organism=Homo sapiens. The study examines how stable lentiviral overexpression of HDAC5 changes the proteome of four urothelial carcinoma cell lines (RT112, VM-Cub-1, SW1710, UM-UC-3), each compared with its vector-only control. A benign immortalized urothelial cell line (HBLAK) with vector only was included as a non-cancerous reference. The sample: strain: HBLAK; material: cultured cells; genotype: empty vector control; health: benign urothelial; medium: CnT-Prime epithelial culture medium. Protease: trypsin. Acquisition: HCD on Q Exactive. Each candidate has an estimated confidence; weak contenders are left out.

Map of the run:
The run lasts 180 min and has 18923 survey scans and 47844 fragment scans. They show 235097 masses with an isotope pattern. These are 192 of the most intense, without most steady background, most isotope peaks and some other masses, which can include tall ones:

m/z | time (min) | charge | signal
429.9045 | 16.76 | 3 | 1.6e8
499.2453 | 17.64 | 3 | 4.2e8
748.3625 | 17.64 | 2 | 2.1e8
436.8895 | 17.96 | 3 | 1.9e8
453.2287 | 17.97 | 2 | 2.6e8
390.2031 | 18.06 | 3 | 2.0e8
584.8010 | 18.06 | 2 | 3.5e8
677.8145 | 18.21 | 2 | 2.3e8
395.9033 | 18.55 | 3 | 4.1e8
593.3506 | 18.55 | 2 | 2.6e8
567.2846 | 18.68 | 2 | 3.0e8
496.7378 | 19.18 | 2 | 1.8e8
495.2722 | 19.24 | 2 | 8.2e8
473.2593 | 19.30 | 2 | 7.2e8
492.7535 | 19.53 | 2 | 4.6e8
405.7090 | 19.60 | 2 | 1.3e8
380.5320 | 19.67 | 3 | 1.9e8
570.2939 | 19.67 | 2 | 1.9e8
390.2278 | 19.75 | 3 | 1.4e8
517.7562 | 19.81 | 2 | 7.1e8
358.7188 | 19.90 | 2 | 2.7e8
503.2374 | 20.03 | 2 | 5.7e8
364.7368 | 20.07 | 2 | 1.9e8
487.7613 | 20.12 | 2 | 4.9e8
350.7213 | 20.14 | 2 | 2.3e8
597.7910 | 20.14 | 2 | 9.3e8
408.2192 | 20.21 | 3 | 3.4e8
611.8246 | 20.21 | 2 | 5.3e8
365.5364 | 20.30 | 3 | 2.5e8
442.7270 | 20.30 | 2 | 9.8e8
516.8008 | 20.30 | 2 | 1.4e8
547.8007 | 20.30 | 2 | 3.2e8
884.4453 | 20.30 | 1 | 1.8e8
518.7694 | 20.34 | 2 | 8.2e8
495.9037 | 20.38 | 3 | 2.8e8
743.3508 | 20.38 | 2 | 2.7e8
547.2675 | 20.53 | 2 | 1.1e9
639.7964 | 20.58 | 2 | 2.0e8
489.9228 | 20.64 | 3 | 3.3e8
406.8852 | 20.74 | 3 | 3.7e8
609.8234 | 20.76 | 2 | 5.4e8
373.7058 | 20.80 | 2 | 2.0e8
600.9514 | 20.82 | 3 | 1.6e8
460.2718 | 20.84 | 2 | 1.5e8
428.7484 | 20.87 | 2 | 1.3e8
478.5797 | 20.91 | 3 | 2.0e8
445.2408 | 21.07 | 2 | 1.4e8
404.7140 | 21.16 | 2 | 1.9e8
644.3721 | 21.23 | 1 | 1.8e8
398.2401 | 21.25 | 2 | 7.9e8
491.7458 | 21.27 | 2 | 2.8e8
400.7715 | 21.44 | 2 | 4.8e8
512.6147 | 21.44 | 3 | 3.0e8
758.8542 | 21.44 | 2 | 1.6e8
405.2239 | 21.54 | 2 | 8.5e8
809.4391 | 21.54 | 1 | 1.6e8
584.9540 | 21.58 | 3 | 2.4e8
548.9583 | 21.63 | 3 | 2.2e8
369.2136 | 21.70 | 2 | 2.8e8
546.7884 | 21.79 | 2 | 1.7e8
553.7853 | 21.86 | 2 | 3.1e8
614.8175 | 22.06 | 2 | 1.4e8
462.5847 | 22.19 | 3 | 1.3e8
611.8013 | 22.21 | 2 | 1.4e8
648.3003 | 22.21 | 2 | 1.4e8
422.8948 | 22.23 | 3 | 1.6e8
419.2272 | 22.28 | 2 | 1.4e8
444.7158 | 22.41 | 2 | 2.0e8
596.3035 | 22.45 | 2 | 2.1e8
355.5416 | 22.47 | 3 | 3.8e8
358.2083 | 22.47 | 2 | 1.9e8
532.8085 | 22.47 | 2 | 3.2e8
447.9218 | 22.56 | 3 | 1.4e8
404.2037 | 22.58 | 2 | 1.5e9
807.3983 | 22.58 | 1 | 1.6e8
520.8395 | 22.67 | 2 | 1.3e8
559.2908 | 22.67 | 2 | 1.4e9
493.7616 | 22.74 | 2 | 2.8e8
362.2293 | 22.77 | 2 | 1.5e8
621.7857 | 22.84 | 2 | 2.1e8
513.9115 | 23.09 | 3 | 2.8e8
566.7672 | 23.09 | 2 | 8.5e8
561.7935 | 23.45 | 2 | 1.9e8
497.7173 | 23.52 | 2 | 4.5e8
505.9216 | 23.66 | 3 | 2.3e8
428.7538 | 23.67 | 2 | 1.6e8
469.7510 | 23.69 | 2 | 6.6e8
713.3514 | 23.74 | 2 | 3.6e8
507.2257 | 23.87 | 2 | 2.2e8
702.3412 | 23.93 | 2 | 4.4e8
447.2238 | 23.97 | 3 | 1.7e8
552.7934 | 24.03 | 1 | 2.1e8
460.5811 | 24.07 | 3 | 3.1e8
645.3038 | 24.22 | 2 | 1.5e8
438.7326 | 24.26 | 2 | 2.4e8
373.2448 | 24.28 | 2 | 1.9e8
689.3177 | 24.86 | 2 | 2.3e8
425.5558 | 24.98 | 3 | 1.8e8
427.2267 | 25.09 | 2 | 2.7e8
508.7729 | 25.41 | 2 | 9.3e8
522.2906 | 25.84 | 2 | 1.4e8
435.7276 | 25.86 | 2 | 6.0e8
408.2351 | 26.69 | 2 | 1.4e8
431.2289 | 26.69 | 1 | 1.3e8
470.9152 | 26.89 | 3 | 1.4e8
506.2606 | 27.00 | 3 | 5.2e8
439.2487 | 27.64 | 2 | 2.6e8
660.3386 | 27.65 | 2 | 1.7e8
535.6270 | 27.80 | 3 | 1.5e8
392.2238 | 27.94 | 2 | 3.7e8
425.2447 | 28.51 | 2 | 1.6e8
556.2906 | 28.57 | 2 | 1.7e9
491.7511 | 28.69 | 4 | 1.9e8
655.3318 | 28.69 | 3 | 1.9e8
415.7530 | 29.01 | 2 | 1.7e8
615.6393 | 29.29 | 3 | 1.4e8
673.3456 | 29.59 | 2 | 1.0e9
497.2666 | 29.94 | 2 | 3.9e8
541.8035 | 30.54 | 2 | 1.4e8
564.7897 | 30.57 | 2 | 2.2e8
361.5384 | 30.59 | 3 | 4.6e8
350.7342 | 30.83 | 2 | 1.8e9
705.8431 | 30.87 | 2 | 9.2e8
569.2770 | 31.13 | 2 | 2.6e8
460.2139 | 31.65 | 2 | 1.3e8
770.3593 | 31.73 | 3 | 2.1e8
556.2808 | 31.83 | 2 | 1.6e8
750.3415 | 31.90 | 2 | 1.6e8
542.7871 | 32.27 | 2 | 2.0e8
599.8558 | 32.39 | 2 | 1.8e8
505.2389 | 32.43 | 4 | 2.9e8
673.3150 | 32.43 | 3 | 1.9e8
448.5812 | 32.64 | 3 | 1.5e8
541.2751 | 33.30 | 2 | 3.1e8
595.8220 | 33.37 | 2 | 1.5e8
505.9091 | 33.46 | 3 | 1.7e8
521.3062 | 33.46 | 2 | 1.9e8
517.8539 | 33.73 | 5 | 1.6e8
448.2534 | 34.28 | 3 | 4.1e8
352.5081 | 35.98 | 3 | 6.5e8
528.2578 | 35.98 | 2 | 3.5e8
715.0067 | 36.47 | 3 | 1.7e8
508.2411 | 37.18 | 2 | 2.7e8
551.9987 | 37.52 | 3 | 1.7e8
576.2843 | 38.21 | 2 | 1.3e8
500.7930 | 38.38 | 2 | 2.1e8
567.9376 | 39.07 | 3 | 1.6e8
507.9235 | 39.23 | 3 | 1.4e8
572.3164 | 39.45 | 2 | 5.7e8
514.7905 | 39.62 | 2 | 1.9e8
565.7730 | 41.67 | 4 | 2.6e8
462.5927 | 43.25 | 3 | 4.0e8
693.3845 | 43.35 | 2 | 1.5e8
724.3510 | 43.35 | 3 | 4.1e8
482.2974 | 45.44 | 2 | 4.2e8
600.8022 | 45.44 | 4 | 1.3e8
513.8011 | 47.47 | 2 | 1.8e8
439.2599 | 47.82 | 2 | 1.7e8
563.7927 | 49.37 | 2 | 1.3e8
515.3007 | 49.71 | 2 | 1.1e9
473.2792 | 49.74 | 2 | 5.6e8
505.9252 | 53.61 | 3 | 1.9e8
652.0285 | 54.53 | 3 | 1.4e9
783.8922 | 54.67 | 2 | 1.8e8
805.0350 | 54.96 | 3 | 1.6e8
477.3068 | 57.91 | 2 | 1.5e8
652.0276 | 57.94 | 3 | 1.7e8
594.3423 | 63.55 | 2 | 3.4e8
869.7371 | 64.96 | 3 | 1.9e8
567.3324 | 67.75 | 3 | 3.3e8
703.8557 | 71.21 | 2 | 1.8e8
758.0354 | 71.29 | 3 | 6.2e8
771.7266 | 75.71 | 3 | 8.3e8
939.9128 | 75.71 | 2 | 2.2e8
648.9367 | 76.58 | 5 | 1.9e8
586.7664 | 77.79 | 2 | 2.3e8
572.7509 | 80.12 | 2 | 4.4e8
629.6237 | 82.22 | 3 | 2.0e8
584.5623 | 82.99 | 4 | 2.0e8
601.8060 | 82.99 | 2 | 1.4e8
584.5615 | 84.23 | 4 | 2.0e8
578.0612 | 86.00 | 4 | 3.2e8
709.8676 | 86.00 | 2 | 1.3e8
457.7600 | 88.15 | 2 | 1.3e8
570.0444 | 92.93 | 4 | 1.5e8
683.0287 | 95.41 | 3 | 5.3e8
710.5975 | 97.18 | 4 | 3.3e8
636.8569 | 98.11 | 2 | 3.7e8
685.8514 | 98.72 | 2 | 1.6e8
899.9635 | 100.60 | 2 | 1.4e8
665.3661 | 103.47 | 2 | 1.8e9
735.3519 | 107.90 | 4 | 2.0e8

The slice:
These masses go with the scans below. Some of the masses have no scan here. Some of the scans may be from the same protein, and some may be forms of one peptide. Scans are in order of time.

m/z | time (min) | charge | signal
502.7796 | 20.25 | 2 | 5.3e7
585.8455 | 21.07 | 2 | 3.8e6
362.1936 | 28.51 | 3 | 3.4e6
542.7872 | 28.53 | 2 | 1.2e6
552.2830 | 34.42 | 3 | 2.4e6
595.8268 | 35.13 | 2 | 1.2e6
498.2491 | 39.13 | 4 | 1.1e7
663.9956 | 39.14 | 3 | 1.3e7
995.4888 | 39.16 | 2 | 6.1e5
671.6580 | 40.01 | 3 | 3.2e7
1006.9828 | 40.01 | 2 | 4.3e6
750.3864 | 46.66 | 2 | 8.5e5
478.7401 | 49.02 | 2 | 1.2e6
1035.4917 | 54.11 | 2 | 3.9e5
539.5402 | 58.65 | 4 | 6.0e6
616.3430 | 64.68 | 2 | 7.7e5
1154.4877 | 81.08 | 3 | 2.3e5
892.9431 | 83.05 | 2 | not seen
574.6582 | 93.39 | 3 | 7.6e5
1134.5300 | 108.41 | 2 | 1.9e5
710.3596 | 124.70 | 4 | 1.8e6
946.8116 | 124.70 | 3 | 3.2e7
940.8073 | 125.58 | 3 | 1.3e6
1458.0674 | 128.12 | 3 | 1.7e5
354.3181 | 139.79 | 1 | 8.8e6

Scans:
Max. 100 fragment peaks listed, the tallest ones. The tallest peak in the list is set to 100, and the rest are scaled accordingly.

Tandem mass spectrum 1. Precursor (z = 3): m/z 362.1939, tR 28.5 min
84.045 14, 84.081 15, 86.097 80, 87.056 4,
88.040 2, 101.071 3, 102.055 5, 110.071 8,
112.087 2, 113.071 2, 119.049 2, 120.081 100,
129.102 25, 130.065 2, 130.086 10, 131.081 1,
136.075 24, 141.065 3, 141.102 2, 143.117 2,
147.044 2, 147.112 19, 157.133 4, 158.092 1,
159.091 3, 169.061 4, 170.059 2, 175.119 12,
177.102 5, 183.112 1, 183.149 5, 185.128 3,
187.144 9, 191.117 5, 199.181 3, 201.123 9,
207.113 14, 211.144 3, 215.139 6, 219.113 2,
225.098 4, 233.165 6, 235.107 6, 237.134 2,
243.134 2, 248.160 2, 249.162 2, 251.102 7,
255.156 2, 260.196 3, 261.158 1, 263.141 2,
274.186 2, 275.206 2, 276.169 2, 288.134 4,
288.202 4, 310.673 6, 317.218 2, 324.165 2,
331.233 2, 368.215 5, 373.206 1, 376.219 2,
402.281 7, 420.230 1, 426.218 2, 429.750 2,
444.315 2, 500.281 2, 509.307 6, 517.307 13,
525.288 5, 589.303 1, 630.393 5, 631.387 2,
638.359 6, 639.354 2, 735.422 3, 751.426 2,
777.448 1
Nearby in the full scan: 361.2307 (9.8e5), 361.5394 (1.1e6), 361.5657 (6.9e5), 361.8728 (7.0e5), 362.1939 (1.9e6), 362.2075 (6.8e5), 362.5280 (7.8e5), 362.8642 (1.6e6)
Peak labels:
* 147.112 = y1 +K
* 275.206 = y2 +K
* 509.307 = y4 +SF
* 255.156 = y4^2
* 751.426 = y6 +LE
* 376.219 = y6^2
* 129.102 = y1-H2O
* 130.086 = y1-NH3
* 310.673 = y5-H2O^2
* 169.061 = b2-H2O
* 102.055 = a1
* 207.113 = int(SF-CO)
* 215.139 = int(LE-CO)
* 233.165 = int(FL-CO)
* 235.107 = int(SF)
* 243.134 = int(LE)
* 261.158 = int(FL)
* 276.169 = int(FK)
* 84.045 = imm E-H2O
* 84.081 = imm K-NH3
* 86.097 = imm L/I
* 120.081 = imm F
Putative IDs:
#1 EGFLESFKK (0.98)
From: Mitochondrial inner membrane protein OXA1L (OXA1L, Q15070)

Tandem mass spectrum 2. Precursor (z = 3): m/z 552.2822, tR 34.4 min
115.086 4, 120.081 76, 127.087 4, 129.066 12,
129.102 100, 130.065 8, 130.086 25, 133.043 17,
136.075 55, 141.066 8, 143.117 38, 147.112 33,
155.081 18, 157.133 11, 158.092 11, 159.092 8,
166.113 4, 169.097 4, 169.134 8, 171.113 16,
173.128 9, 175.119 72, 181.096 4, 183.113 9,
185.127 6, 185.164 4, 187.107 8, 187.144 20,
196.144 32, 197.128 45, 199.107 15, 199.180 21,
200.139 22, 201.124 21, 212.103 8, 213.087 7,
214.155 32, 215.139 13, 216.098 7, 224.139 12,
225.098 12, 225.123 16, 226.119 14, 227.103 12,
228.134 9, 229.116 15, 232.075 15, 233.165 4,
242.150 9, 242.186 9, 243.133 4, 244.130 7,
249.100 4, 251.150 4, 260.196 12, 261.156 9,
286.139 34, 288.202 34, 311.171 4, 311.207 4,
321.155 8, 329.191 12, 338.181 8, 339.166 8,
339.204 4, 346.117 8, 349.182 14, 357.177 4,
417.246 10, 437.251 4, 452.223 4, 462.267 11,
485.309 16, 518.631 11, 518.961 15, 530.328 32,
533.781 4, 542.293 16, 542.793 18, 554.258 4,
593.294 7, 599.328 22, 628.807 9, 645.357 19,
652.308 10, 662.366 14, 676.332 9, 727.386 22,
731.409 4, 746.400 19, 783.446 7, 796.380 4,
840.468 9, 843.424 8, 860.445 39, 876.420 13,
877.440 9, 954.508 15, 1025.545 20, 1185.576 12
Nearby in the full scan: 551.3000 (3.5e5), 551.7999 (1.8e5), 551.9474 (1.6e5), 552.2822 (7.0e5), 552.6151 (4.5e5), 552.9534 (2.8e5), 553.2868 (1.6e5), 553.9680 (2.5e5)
Peak labels:
* 175.119 = y1 +R
* 349.182 = y3 +SS
* 462.267 = y4 +L
* 599.328 = y5 +H
* 727.386 = y6 +Q
* 840.468 = y7 +I
* 954.508 = y8 +N
* 1025.545 = y9 +A
* 1185.576 = y10 +C(+57.02)
* 593.294 = y10^2
* 628.807 = y11^2 +A
* 171.113 = b2 +IG
* 286.139 = b3 +D
* 158.092 = y1-NH3
* 143.117 = a2
* 338.181 = int(HLS)
* 346.117 = int(C(+57.02)AN)
* 357.177 = int(GDLA)
* 133.043 = imm C(cam)
Putative IDs:
#1 IGDLAC(+57.02)ANIQHLSSR (0.99)
From: FAST kinase domain-containing protein 5, mitochondrial (FASTKD5, Q7L8L6)

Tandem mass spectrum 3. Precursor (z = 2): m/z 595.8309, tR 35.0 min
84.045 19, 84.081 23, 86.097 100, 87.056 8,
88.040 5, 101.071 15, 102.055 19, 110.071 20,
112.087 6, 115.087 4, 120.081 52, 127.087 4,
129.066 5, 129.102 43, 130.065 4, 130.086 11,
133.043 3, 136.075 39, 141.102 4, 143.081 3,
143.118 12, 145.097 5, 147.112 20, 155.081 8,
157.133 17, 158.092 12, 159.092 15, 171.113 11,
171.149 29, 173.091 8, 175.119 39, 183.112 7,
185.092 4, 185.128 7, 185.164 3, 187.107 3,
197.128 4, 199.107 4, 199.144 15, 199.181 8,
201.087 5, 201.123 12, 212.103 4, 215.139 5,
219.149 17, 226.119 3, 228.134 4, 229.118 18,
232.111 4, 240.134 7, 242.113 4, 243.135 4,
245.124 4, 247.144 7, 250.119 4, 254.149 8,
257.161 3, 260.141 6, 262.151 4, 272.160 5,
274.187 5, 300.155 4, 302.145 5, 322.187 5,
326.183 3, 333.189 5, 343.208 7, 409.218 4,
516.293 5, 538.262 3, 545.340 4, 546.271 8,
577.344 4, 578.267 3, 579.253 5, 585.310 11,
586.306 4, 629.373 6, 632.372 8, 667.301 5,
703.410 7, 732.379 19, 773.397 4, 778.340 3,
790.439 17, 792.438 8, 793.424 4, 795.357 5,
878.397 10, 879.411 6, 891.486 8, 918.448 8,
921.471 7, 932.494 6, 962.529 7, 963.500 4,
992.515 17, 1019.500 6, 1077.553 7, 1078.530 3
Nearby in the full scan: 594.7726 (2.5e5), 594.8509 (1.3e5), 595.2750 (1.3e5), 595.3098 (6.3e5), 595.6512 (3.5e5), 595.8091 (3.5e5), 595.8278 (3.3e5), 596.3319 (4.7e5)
Peak labels:
* 175.119 = y1 +R
* 274.187 = y2 +V
* 516.293 = y5 +NGA
* 629.373 = y6 +L
* 792.438 = y7 +Y
* 921.471 = y8 +E
* 992.515 = y9 +A
* 199.144 = b2 +VV
* 158.092 = y1-NH3
* 257.161 = y2-NH3
* 171.149 = a2
* 228.134 = int(GAV)
* 300.155 = int(VAE)
* 84.045 = imm E-H2O
* 86.097 = imm L/I
* 87.056 = imm N
* 102.055 = imm E
* 112.087 = imm R-NH3
* 136.075 = imm Y
Putative IDs:
#1 VVAEYLNGAVR (0.99)
From: Large ribosomal subunit protein mL43 (MRPL43, Q8N983)

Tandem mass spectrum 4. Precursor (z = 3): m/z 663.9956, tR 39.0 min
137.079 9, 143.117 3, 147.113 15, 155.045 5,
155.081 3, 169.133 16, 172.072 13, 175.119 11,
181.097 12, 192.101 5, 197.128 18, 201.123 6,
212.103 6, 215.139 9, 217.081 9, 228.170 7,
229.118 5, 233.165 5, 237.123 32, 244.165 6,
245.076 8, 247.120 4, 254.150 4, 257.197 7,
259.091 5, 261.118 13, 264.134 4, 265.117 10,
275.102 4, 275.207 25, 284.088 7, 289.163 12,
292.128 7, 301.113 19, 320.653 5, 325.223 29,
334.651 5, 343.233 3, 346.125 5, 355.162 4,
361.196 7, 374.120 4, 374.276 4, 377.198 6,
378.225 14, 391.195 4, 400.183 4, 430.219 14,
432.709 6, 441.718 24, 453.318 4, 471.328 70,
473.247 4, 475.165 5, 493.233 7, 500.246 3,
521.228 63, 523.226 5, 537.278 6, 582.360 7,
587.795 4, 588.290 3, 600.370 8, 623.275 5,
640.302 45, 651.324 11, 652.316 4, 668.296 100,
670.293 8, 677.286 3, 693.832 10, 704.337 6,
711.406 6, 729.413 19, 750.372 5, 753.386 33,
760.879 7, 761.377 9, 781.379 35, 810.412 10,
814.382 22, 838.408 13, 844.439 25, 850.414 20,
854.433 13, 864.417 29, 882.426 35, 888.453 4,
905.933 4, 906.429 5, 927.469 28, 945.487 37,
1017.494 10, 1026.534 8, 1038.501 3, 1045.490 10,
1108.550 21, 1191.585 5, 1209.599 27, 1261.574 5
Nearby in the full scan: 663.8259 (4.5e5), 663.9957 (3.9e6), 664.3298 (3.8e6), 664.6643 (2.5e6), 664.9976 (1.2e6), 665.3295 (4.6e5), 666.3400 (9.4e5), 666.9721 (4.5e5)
Peak labels:
* 147.113 = y1 +K
* 275.207 = y2 +K
* 374.276 = y3 +V
* 471.328 = y4 +P
* 600.370 = y5 +E
* 729.413 = y6 +E
* 844.439 = y7 +D
* 945.487 = y8 +T
* 473.247 = y8^2
* 1108.550 = y9 +Y
* 1209.599 = y10 +T
* 361.196 = b3 +RGF
* 521.228 = b4 +C(+57.02)
* 261.118 = b4^2
* 668.296 = b5 +F
* 334.651 = b5^2
* 781.379 = b6 +I
* 391.195 = b6^2
* 882.426 = b7 +T
* 441.718 = b7^2
* 1045.490 = b8 +Y
* 1261.574 = b10 +TD
* 257.197 = y2-H2O
* 453.318 = y4-H2O
* 582.360 = y5-H2O
* 711.406 = y6-H2O
* 927.469 = y8-H2O
* 1191.585 = y10-H2O
* 864.417 = b7-H2O
* 432.709 = b7-H2O^2
* 493.233 = a4
* 640.302 = a5
* 753.386 = a6
* 854.433 = a7
* 1017.494 = a8
* 169.133 = int(PV-CO)
* 197.128 = int(PV)
* 215.139 = int(IT)
* 217.081 = int(TD)
* 228.170 = int(VK)
* 237.123 = int(TY-CO)
* 245.076 = int(DE)
* 259.091 = int(EE)
* 265.117 = int(TY)
* 325.223 = int(PVK)
* 346.125 = int(TDE)
* 374.120 = int(DEE)
* 475.165 = int(TDEE)
Putative IDs:
#1 RGFC(+57.02)FITYTDEEPVKK (0.99)
From: Heterogeneous nuclear ribonucleoprotein D-like (HNRNPDL, O14979)

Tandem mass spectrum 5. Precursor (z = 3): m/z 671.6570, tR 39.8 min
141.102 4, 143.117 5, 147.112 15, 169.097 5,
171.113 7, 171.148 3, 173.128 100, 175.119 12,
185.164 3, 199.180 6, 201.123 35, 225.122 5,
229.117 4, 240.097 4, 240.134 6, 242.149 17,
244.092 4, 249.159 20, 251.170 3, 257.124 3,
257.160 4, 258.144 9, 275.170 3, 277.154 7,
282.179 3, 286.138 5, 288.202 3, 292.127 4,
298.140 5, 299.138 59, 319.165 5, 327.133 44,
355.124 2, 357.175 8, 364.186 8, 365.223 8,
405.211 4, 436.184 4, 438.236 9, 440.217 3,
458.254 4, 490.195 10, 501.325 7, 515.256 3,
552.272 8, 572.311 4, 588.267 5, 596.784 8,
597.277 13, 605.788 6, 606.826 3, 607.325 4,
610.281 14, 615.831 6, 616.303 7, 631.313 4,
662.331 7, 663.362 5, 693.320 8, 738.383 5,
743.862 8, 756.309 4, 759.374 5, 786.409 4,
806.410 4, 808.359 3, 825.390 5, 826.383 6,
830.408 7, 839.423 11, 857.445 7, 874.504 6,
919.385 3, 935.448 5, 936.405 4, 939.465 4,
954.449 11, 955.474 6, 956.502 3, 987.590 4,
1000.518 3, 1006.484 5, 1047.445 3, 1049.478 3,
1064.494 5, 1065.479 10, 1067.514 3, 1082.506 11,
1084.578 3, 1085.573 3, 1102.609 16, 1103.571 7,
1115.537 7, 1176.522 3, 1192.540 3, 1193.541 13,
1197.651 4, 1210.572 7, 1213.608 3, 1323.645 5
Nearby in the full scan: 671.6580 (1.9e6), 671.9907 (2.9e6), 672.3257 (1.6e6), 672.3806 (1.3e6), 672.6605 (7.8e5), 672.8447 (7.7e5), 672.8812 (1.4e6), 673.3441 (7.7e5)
Peak labels:
* 147.112 = y1 +K
* 275.170 = y2 +Q
* 438.236 = y3 +Y
* 610.281 = y5 +GD
* 738.383 = y6 +K
* 839.423 = y7 +T
* 954.449 = y8 +D
* 1082.506 = y9 +Q
* 1210.572 = y10 +Q
* 605.788 = y10^2
* 1323.645 = y11 +I
* 662.331 = y11^2
* 743.862 = y12^2 +Y
* 825.390 = y13^2 +Y
* 201.123 = b2 +SL
* 364.186 = b3 +Y
* 257.160 = y2-H2O
* 258.144 = y2-NH3
* 1064.494 = y9-H2O
* 1065.479 = y9-NH3
* 1193.541 = y10-NH3
* 596.784 = y10-H2O^2
* 597.277 = y10-NH3^2
* 173.128 = a2
* 405.211 = int(YIQ)
* 440.217 = int(LYY)
* 490.195 = int(YYY)
Putative IDs:
#1 SLYYYIQQDTKGDYQK (0.99)
From: Annexin A2 (ANXA2, P07355) (or a close relative)

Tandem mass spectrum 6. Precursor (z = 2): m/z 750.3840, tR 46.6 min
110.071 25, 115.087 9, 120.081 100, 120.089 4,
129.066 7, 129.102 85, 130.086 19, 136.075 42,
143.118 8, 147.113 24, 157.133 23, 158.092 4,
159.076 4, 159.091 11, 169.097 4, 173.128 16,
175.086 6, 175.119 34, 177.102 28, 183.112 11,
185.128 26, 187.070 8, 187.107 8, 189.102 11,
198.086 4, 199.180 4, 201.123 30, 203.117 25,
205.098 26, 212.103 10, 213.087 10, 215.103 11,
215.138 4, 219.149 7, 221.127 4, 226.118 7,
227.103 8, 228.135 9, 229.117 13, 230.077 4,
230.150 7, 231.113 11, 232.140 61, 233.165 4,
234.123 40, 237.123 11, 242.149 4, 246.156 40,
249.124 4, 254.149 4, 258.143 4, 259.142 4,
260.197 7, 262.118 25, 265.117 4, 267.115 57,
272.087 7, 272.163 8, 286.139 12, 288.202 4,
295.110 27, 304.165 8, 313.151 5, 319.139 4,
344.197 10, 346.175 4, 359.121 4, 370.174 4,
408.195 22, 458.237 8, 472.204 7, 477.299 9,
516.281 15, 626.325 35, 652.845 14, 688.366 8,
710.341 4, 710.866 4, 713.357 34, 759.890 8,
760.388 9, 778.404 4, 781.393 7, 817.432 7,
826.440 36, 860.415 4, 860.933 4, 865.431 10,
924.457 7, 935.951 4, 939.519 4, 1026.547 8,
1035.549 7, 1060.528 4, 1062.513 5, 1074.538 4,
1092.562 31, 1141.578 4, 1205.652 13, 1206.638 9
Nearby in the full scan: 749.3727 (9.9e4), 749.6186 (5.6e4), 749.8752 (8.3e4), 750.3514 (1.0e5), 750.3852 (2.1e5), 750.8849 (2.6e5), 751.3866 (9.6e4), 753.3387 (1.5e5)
Peak labels:
* 175.119 = y1 +R
* 246.156 = y2 +A
* 458.237 = y4 +PD
* 626.325 = y6 +PA
* 713.357 = y7 +S
* 826.440 = y8 +L
* 939.519 = y9 +I
* 1026.547 = y10 +S
* 1141.578 = y11 +D
* 185.128 = b2 +AL
* 272.163 = b3 +S
* 158.092 = y1-NH3
* 254.149 = b3-H2O
* 157.133 = a2
Putative IDs:
#1 ALSSDSILSPAPDAR (0.90)

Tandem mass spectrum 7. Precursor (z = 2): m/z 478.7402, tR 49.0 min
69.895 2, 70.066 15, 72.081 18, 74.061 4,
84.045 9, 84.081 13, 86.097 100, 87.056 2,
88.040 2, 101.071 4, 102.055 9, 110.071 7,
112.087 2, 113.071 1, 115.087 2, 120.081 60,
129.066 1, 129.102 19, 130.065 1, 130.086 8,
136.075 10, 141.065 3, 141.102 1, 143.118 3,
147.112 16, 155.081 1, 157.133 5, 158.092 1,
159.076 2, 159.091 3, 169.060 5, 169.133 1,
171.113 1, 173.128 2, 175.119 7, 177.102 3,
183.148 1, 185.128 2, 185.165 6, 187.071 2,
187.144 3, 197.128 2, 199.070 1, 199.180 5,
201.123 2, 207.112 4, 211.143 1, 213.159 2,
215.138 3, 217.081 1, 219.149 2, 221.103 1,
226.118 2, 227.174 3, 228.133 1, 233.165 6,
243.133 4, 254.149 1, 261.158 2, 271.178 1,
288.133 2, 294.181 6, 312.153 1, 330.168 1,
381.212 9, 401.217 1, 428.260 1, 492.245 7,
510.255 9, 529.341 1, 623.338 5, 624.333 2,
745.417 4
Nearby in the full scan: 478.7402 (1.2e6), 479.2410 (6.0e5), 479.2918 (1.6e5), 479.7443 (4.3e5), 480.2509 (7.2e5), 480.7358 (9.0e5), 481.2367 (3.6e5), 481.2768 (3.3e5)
Against scan 1, the neutral mass is about 128.09 Da lighter. The peaks in common include scan 1's y1. Shifted by that mass: scan 1's y4 to 381.212 (y3 here), y6 to 623.338 (y5 here).
Peak labels:
* 147.112 = y1 +K
* 294.181 = y2 +F
* 381.212 = y3 +S
* 510.255 = y4 +E
* 623.338 = y5 +L
* 187.071 = b2 +EG
* 129.102 = y1-H2O
* 130.086 = y1-NH3
* 492.245 = y4-H2O
* 169.060 = b2-H2O
* 102.055 = a1
* 159.076 = a2
* 199.070 = int(ES-H2O)
* 215.138 = int(LE-CO)
* 217.081 = int(ES)
* 233.165 = int(FL-CO)
* 243.133 = int(LE)
* 261.158 = int(FL)
* 312.153 = int(LES-H2O)
* 330.168 = int(LES)
* 84.045 = imm E-H2O
* 84.081 = imm K-NH3
* 86.097 = imm L/I
* 120.081 = imm F
Putative IDs:
#1 EGFLESFK (0.99)
From: Mitochondrial inner membrane protein OXA1L (OXA1L, Q15070)

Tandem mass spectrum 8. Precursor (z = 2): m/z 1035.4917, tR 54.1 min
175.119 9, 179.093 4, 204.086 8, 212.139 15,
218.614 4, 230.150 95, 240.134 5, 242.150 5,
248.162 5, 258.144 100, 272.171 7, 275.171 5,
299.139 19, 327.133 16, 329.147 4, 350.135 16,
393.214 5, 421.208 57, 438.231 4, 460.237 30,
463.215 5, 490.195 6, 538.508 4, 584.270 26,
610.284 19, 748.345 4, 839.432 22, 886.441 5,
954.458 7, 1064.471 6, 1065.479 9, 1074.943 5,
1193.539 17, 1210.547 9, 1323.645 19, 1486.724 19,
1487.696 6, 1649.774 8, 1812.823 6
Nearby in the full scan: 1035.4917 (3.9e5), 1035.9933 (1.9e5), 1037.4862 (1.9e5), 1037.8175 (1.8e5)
Against scan 5, this peptide measures about 57.02 Da heavier. Shared peaks include that scan's y2, y3, y5, y7, y8, y10 and y11. Moved by the same mass: that scan's b2 to 258.144, b3 to 421.208.
Peak labels:
* 275.171 = y2 +QK
* 438.231 = y3 +Y
* 610.284 = y5 +GD
* 839.432 = y7 +TK
* 954.458 = y8 +D
* 1210.547 = y10 +QQ
* 1323.645 = y11 +I
* 1486.724 = y12 +Y
* 1649.774 = y13 +Y
* 1812.823 = y14 +Y
* 258.144 = b2 +(+57.02)-SL
* 421.208 = b3 +Y
* 584.270 = b4 +Y
* 1065.479 = y9-NH3
* 1193.539 = y10-NH3
* 240.134 = b2-H2O
* 230.150 = a2
* 393.214 = a3
* 242.150 = int(IQ)
* 299.139 = int(YY-CO)
* 327.133 = int(YY)
* 490.195 = int(YYY)
Putative IDs:
#1 (+57.02)-SLYYYIQQDTKGDYQK (0.75)
From: Annexin A2 (ANXA2, P07355) (or a close relative), if the peptide is right

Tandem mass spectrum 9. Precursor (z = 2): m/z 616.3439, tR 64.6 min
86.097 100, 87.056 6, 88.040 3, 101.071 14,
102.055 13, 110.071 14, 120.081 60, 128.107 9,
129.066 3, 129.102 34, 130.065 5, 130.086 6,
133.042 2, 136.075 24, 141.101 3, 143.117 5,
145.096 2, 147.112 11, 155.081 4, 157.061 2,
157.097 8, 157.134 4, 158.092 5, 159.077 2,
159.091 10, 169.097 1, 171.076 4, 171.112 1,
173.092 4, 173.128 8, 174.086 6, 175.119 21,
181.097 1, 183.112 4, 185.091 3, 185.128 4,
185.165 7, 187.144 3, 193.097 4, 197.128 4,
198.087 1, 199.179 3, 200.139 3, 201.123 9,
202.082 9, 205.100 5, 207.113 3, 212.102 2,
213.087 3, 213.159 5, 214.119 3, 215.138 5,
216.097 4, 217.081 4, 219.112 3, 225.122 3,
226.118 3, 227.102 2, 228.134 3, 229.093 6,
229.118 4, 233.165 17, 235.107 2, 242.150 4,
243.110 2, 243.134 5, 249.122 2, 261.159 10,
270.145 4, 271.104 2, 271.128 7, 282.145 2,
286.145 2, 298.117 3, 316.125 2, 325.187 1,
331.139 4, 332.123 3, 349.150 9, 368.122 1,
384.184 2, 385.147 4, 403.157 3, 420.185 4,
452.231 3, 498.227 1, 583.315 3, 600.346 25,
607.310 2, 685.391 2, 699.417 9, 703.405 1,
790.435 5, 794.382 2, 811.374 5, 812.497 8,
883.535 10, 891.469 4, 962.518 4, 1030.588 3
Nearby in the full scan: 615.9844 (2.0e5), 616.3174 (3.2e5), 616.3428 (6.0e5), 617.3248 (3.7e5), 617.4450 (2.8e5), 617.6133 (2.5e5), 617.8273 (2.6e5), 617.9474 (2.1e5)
Peak labels:
* 175.119 = y1 +R
* 600.346 = y5
* 699.417 = y6 +V
* 812.497 = y7 +L
* 883.535 = y8 +A
* 202.082 = b2 +NS
* 349.150 = b3 +F
* 420.185 = b4 +A
* 158.092 = y1-NH3
* 583.315 = y5-NH3
* 331.139 = b3-H2O
* 332.123 = b3-NH3
* 403.157 = b4-NH3
* 87.056 = a1
* 174.086 = a2
* 157.097 = int(PS-CO)
* 157.134 = int(AL-CO)
* 173.128 = int(SL-CO)
* 183.112 = int(SL-H2O)
* 185.091 = int(PS)
* 185.128 = int(AL)
* 185.165 = int(LV-CO)
* 197.128 = int(VP)
* 201.123 = int(SL)
* 207.113 = int(SF-CO)
* 213.159 = int(LV)
* 219.112 = int(FA)
* 235.107 = int(SF)
* 242.150 = int(LQ)
* 86.097 = imm L/I
* 101.071 = imm Q
* 120.081 = imm F
Putative IDs:
#1 NSFALVPSLQR (0.99)
From: Toll-like receptor 3 (TLR3, O15455)

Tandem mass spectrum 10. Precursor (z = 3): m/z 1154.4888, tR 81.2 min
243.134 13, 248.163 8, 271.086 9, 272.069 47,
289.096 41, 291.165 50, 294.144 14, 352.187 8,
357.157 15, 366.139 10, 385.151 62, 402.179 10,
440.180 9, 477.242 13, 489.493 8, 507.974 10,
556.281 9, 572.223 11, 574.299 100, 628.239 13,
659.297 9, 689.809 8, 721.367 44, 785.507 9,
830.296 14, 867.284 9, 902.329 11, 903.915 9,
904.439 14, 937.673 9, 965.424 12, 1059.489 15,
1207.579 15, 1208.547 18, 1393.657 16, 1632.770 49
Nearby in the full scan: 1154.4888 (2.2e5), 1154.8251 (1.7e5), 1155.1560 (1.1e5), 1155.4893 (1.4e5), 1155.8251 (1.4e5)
Peak labels:
* 291.165 = y3 +SGK
* 477.242 = y4 +W
* 574.299 = y5 +P
* 721.367 = y6 +F
* 965.424 = y8 +ED
* 1207.579 = y10 +NK
* 1393.657 = y11 +W
* 1632.770 = y14 +PAA
* 903.915 = y16^2 +SS
* 289.096 = b2 +QC(+57.02)
* 402.179 = b3 +L
* 556.281 = y5-H2O
* 352.187 = y6-H2O^2
* 271.086 = b2-H2O
* 272.069 = b2-NH3
* 385.151 = b3-NH3
* 628.239 = b5-H2O
* 830.296 = b7-H2O
* 902.329 = b8-NH3
* 243.134 = int(LE)
Putative IDs:
#1 QC(+57.02)LEDSDAGASNEYDSSPAAWNKEDFPWSGK (0.90)
From: ATP-dependent DNA helicase Q1 (RECQL, P46063)

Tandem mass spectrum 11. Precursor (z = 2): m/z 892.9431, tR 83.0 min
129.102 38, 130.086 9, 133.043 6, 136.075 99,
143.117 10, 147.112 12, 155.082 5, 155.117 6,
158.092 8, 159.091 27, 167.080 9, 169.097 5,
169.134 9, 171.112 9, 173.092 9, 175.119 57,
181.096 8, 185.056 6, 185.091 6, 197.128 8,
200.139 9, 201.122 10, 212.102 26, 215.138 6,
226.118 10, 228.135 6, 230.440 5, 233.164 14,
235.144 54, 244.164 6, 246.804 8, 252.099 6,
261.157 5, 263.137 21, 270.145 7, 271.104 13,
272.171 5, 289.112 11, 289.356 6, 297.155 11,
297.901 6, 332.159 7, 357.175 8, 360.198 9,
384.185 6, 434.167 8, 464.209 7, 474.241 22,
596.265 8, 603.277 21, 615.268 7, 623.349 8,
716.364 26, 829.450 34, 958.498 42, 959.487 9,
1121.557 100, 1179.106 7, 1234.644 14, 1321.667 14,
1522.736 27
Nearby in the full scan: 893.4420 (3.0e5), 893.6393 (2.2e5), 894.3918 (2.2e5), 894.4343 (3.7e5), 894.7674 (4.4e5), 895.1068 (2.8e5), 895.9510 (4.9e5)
Peak labels:
* 175.119 = y1 +R
* 360.198 = y3 +GQ
* 474.241 = y4 +N
* 603.277 = y5 +E
* 716.364 = y6 +L
* 829.450 = y7 +L
* 958.498 = y8 +E
* 1121.557 = y9 +Y
* 1234.644 = y10 +I
* 1321.667 = y11 +S
* 1522.736 = y13 +SN
* 263.137 = b2 +VY
* 464.209 = b4 +SN
* 158.092 = y1-NH3
* 332.159 = b3-H2O
* 235.144 = a2
* 201.122 = int(SI)
* 271.104 = int(SNS-H2O)
* 289.112 = int(SNS)
* 357.175 = int(LEN)
* 136.075 = imm Y
Putative IDs:
#1 VYSNSIYELLENGQR (0.99)
From: Stimulator of interferon genes protein (STING1, Q86WV6)

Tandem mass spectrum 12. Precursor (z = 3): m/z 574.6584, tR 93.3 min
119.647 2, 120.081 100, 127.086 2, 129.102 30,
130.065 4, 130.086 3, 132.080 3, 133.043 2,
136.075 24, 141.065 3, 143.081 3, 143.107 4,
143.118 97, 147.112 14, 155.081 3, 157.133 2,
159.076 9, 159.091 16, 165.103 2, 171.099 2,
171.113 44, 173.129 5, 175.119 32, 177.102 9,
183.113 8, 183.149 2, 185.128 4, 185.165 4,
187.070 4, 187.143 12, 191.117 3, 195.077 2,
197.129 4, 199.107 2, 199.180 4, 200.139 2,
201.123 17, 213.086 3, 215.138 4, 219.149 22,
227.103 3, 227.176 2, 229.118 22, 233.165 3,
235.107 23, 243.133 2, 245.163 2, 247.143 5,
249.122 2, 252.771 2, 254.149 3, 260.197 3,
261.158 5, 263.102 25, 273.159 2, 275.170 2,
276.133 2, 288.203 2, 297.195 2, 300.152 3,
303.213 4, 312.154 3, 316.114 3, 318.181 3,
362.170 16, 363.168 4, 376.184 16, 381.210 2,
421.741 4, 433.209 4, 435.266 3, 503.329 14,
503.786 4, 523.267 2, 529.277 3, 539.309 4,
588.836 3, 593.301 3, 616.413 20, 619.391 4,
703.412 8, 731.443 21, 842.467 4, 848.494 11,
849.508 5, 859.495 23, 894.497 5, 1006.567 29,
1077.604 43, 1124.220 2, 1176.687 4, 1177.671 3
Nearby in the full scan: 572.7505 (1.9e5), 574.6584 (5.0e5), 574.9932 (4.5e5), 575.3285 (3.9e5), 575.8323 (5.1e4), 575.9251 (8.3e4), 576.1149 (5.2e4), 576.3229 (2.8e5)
Peak labels:
* 175.119 = y1 +R
* 303.213 = y2 +K
* 503.329 = y4 +SI
* 616.413 = y5 +I
* 731.443 = y6 +D
* 859.495 = y7 +Q
* 1006.567 = y8 +F
* 503.786 = y8^2
* 1077.604 = y9 +A
* 539.309 = y9^2
* 588.836 = y10^2 +V
* 171.113 = b2 +AV
* 200.139 = y3-NH3^2
* 842.467 = y7-NH3
* 421.741 = y7-NH3^2
* 381.210 = b4-H2O
* 143.118 = a2
* 173.129 = int(IS-CO)
* 183.113 = int(IS-H2O)
* 201.123 = int(IS)
* 219.149 = int(FV-CO)
* 229.118 = int(ID)
* 235.107 = int(DF-CO)
* 247.143 = int(FV)
* 263.102 = int(DF)
* 276.133 = int(FQ)
* 318.181 = int(FVA)
* 362.170 = int(DFV)
* 376.184 = int(IDF)
* 433.209 = int(DFVA)
* 120.081 = imm F
Putative IDs:
#1 AVIDFVAFQDISIKR (0.99)
From: Tumor necrosis factor receptor superfamily member 6B (TNFRSF6B, O95407)

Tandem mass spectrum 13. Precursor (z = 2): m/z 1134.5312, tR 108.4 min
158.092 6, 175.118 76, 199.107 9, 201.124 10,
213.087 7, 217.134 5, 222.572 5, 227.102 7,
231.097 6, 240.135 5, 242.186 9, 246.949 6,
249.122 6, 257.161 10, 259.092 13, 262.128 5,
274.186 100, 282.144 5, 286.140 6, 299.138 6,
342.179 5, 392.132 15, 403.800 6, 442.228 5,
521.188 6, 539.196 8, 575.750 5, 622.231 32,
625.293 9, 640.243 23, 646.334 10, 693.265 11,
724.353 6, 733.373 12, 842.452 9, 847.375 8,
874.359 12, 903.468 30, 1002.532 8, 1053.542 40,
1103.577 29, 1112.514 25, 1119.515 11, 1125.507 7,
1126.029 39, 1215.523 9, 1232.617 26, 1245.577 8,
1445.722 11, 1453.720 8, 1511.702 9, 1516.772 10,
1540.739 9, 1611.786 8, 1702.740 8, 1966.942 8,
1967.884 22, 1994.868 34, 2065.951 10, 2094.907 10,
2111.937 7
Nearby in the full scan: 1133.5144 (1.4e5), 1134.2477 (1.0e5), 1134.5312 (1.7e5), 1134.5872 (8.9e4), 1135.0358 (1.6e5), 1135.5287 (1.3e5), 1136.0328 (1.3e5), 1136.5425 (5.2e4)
Peak labels: no ion series assigned
Putative IDs: no confident match

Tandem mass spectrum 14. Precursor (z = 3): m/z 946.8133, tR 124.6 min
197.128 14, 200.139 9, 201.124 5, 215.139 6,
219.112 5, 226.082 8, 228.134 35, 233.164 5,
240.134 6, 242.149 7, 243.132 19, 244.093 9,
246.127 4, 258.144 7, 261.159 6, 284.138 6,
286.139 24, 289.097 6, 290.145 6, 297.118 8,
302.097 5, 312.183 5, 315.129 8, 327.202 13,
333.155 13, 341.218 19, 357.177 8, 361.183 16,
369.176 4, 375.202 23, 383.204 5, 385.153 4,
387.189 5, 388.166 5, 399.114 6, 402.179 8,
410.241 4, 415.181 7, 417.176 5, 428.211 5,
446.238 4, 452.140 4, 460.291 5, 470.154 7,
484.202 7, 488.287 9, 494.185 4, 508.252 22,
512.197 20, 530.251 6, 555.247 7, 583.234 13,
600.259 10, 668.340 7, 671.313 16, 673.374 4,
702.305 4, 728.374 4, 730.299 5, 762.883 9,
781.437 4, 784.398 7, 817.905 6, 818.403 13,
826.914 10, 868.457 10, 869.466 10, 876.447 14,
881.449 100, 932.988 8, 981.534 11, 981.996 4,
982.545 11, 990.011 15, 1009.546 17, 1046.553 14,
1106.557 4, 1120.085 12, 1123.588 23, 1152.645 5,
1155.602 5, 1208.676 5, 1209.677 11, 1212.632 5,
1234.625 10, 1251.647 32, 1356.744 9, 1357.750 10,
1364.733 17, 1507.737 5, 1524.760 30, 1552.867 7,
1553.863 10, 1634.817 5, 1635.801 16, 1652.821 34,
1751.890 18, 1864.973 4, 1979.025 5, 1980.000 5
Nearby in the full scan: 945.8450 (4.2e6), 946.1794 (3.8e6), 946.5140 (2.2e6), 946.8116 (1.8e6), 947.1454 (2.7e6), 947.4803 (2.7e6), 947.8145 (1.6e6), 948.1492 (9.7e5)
Peak labels:
* 290.145 = y2 +DR
* 361.183 = y3 +A
* 508.252 = y4 +F
* 671.313 = y5 +Y
* 784.398 = y6 +L
* 881.449 = y7 +P
* 1009.546 = y8 +K
* 1123.588 = y9 +N
* 1251.647 = y10 +Q
* 1364.733 = y11 +I
* 1524.760 = y12 +C(+57.02)
* 762.883 = y12^2
* 1652.821 = y13 +Q
* 826.914 = y13^2
* 1751.890 = y14 +V
* 876.447 = y14^2
* 1864.973 = y15 +L
* 932.988 = y15^2
* 1979.025 = y16 +N
* 990.011 = y16^2
* 1046.553 = y17^2 +L
* 1120.085 = y18^2 +F
* 1155.602 = y19^2 +A
* 1212.632 = y20^2 +N
* 286.139 = b3 +GDL
* 415.181 = b4 +E
* 600.259 = b6 +NA
* 1106.557 = y9-NH3
* 1234.625 = y10-NH3
* 1507.737 = y12-NH3
* 1634.817 = y13-H2O
* 1635.801 = y13-NH3
* 817.905 = y13-H2O^2
* 818.403 = y13-NH3^2
* 512.197 = b5-NH3
* 583.234 = b6-NH3
* 730.299 = b7-NH3
* 258.144 = a3
* 387.189 = a4
* 200.139 = int(LN-CO)
* 215.139 = int(LE-CO)
* 219.112 = int(AF)
* 226.082 = int(EN-H2O)
* 228.134 = int(LN)
* 233.164 = int(FL-CO)
* 242.149 = int(IQ)
* 243.132 = int(LE)
* 244.093 = int(EN)
* 261.159 = int(FL)
* 289.097 = int(QC(+57.02))
* 297.118 = int(ENA-H2O)
* 315.129 = int(ENA)
* 327.202 = int(NLV)
* 333.155 = int(NAF)
* 341.218 = int(LNL)
* 357.177 = int(LEN)
* 375.202 = int(FLN)
* 388.166 = int(VQC(+57.02))
* 402.179 = int(QC(+57.02)I)
* 428.211 = int(LENA)
* 446.238 = int(NAFL)
* 488.287 = int(FLNL)
Putative IDs:
#1 GDLENAFLNLVQC(+57.02)IQNKPLYFADR (0.99)
From: Annexin A2 (ANXA2, P07355)

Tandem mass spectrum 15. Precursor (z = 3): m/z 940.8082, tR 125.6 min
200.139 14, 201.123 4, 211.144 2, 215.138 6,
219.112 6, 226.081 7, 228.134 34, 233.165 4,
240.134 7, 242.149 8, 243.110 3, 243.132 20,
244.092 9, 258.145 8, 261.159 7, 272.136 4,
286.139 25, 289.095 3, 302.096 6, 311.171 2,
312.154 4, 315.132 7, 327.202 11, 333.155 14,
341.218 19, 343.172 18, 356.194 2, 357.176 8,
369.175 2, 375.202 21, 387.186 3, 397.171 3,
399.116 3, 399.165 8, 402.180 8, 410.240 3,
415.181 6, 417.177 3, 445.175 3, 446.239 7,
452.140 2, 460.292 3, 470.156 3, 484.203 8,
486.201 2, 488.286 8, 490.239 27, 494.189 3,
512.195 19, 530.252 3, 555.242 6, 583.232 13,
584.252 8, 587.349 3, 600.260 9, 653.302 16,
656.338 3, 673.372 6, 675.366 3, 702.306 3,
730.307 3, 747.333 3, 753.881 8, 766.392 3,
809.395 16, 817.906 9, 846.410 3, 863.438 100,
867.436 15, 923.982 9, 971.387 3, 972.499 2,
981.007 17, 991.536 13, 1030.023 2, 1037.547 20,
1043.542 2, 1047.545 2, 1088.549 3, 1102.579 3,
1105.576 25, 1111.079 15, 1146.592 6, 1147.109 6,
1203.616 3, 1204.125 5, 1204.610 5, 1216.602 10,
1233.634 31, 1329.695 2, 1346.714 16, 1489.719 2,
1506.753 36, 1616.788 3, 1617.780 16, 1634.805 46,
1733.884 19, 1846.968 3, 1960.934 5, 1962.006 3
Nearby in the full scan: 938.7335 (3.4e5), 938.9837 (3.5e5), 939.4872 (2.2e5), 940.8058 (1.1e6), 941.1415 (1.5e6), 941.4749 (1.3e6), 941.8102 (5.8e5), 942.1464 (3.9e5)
Against scan 14, the neutral mass is about 18.02 Da lighter. Recurring here: that scan's b3, b4 and b6. Shifted by that mass: that scan's y2 to 272.136, y3 to 343.172, y4 to 490.239, y5 to 653.302, y6 to 766.392.
Peak labels:
* 272.136 = y2 +D(-18.01)R
* 343.172 = y3 +A
* 490.239 = y4 +F
* 653.302 = y5 +Y
* 766.392 = y6 +L
* 863.438 = y7 +P
* 991.536 = y8 +K
* 1105.576 = y9 +N
* 1233.634 = y10 +Q
* 1346.714 = y11 +I
* 1506.753 = y12 +C(+57.02)
* 753.881 = y12^2
* 1634.805 = y13 +Q
* 817.906 = y13^2
* 1733.884 = y14 +V
* 867.436 = y14^2
* 1846.968 = y15 +L
* 923.982 = y15^2
* 981.007 = y16^2 +N
* 1037.547 = y17^2 +L
* 1111.079 = y18^2 +F
* 1146.592 = y19^2 +A
* 1203.616 = y20^2 +N
* 286.139 = b3 +GDL
* 415.181 = b4 +E
* 600.260 = b6 +NA
* 747.333 = b7 +F
* 846.410 = y7-NH3
* 1088.549 = y9-NH3
* 1216.602 = y10-NH3
* 1329.695 = y11-NH3
* 1489.719 = y12-NH3
* 1616.788 = y13-H2O
* 1617.780 = y13-NH3
* 809.395 = y13-NH3^2
* 972.499 = y16-NH3^2
* 397.171 = b4-H2O
* 512.195 = b5-NH3
* 583.232 = b6-NH3
* 730.307 = b7-NH3
* 258.145 = a3
* 387.186 = a4
* 200.139 = int(LN-CO)
* 211.144 = int(PL)
* 215.138 = int(LE-CO)
* 219.112 = int(AF)
* 226.081 = int(EN-H2O)
* 228.134 = int(LN)
* 233.165 = int(FL-CO)
* 242.149 = int(IQ)
* 243.110 = int(QN)
* 243.132 = int(LE)
* 244.092 = int(EN)
* 261.159 = int(FL)
* 289.095 = int(QC(+57.02))
* 315.132 = int(ENA)
* 327.202 = int(NLV)
* 333.155 = int(NAF)
* 341.218 = int(LNL)
* 356.194 = int(IQN)
* 357.176 = int(LEN)
* 375.202 = int(FLN)
* 402.180 = int(QC(+57.02)I)
* 446.239 = int(NAFL)
* 488.286 = int(FLNL)
* 1204.125 = y20^2 M+1
Putative IDs:
#1 GDLENAFLNLVQC(+57.02)IQNKPLYFAD(-18.01)R (0.85)
From: Annexin A2 (ANXA2, P07355)

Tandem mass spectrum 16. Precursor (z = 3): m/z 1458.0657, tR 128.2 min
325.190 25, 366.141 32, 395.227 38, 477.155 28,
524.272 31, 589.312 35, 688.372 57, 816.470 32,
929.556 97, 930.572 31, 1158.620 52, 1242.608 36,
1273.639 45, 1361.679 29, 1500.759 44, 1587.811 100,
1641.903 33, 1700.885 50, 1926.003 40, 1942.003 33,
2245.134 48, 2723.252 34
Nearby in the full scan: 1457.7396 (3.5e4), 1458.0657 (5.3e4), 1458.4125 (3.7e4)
Peak labels:
* 589.312 = y4
* 688.372 = y5 +V
* 816.470 = y6 +K
* 929.556 = y7 +I
* 1158.620 = y9 +ND
* 1273.639 = y10 +D
* 1500.759 = y13 +GGI
* 1587.811 = y14 +S
* 1700.885 = y15 +I
* 1942.003 = y17 +QI
* 2245.134 = y20 +TSD
* 1361.679 = y24^2
Putative IDs:
#1 AAIQTFQN(+0.98)TYQVLAVTFNDTSDQIISGGIDNDIKVWDLR via the M+1 peak (0.35)
#2 AAIQTFQNTYQVLAVTFNDTSDQIISGGIDNDIKVWDLR via the M+2 peak (0.30)
#3 AAIQTFQ(+0.98)NTYQVLAVTFNDTSDQIISGGIDNDIKVWDLR via the M+1 peak (0.10)
#4 AAIQTFQNTYQ(+0.98)VLAVTFNDTSDQIISGGIDNDIKVWDLR via the M+1 peak (0.10)
From: U5 small nuclear ribonucleoprotein 40 kDa protein (SNRNP40, Q96DI7), if the peptide is right

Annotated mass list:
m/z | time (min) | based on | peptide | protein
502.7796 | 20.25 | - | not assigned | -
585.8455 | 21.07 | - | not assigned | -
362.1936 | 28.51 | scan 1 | EGFLESFKK | OXA1L
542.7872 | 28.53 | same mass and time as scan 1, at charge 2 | EGFLESFKK | OXA1L
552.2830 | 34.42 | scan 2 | IGDLAC(+57.02)ANIQHLSSR | FASTKD5
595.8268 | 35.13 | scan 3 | VVAEYLNGAVR | MRPL43
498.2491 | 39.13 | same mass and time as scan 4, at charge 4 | RGFC(+57.02)FITYTDEEPVKK | HNRNPDL
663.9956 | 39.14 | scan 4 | RGFC(+57.02)FITYTDEEPVKK | HNRNPDL
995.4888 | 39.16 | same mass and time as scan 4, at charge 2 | RGFC(+57.02)FITYTDEEPVKK | HNRNPDL
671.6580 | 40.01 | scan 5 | SLYYYIQQDTKGDYQK | ANXA2 (or a close relative)
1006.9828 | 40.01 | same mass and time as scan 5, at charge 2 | SLYYYIQQDTKGDYQK | ANXA2 (or a close relative)
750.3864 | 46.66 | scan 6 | ALSSDSILSPAPDAR | -
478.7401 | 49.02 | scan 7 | EGFLESFK | OXA1L
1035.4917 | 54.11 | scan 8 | (+57.02)-SLYYYIQQDTKGDYQK (uncertain) | ANXA2 (or a close relative), if the peptide is right
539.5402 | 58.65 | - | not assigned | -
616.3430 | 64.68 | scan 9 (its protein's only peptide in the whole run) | NSFALVPSLQR | TLR3 (rests on one peptide)
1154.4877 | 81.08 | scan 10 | QC(+57.02)LEDSDAGASNEYDSSPAAWNKEDFPWSGK | RECQL
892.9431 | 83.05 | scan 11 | VYSNSIYELLENGQR | STING1
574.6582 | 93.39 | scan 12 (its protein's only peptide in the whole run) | AVIDFVAFQDISIKR | TNFRSF6B (rests on one peptide)
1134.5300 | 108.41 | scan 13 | not assigned | -
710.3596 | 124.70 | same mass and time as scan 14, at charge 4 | GDLENAFLNLVQC(+57.02)IQNKPLYFADR | ANXA2
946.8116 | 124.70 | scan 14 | GDLENAFLNLVQC(+57.02)IQNKPLYFADR | ANXA2
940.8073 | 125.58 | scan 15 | GDLENAFLNLVQC(+57.02)IQNKPLYFAD(-18.01)R | ANXA2
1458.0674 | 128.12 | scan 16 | AAIQTFQN(+0.98)TYQVLAVTFNDTSDQIISGGIDNDIKVWDLR via the M+1 peak (only a guess) | SNRNP40, if the peptide is right
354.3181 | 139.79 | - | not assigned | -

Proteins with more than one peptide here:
- Scans 1 and 7: 2 peptides of Mitochondrial inner membrane protein OXA1L (OXA1L, Q15070). These scans cover residues 359-367 of its 435 residues.
- Scans 5, 14 and 15: 2 peptides of Annexin A2 (ANXA2, P07355). These scans cover residues 250-273 and 314-329 of its 339 residues. 1 of the peptides could also come from a close relative. Scan 8 may belong here too.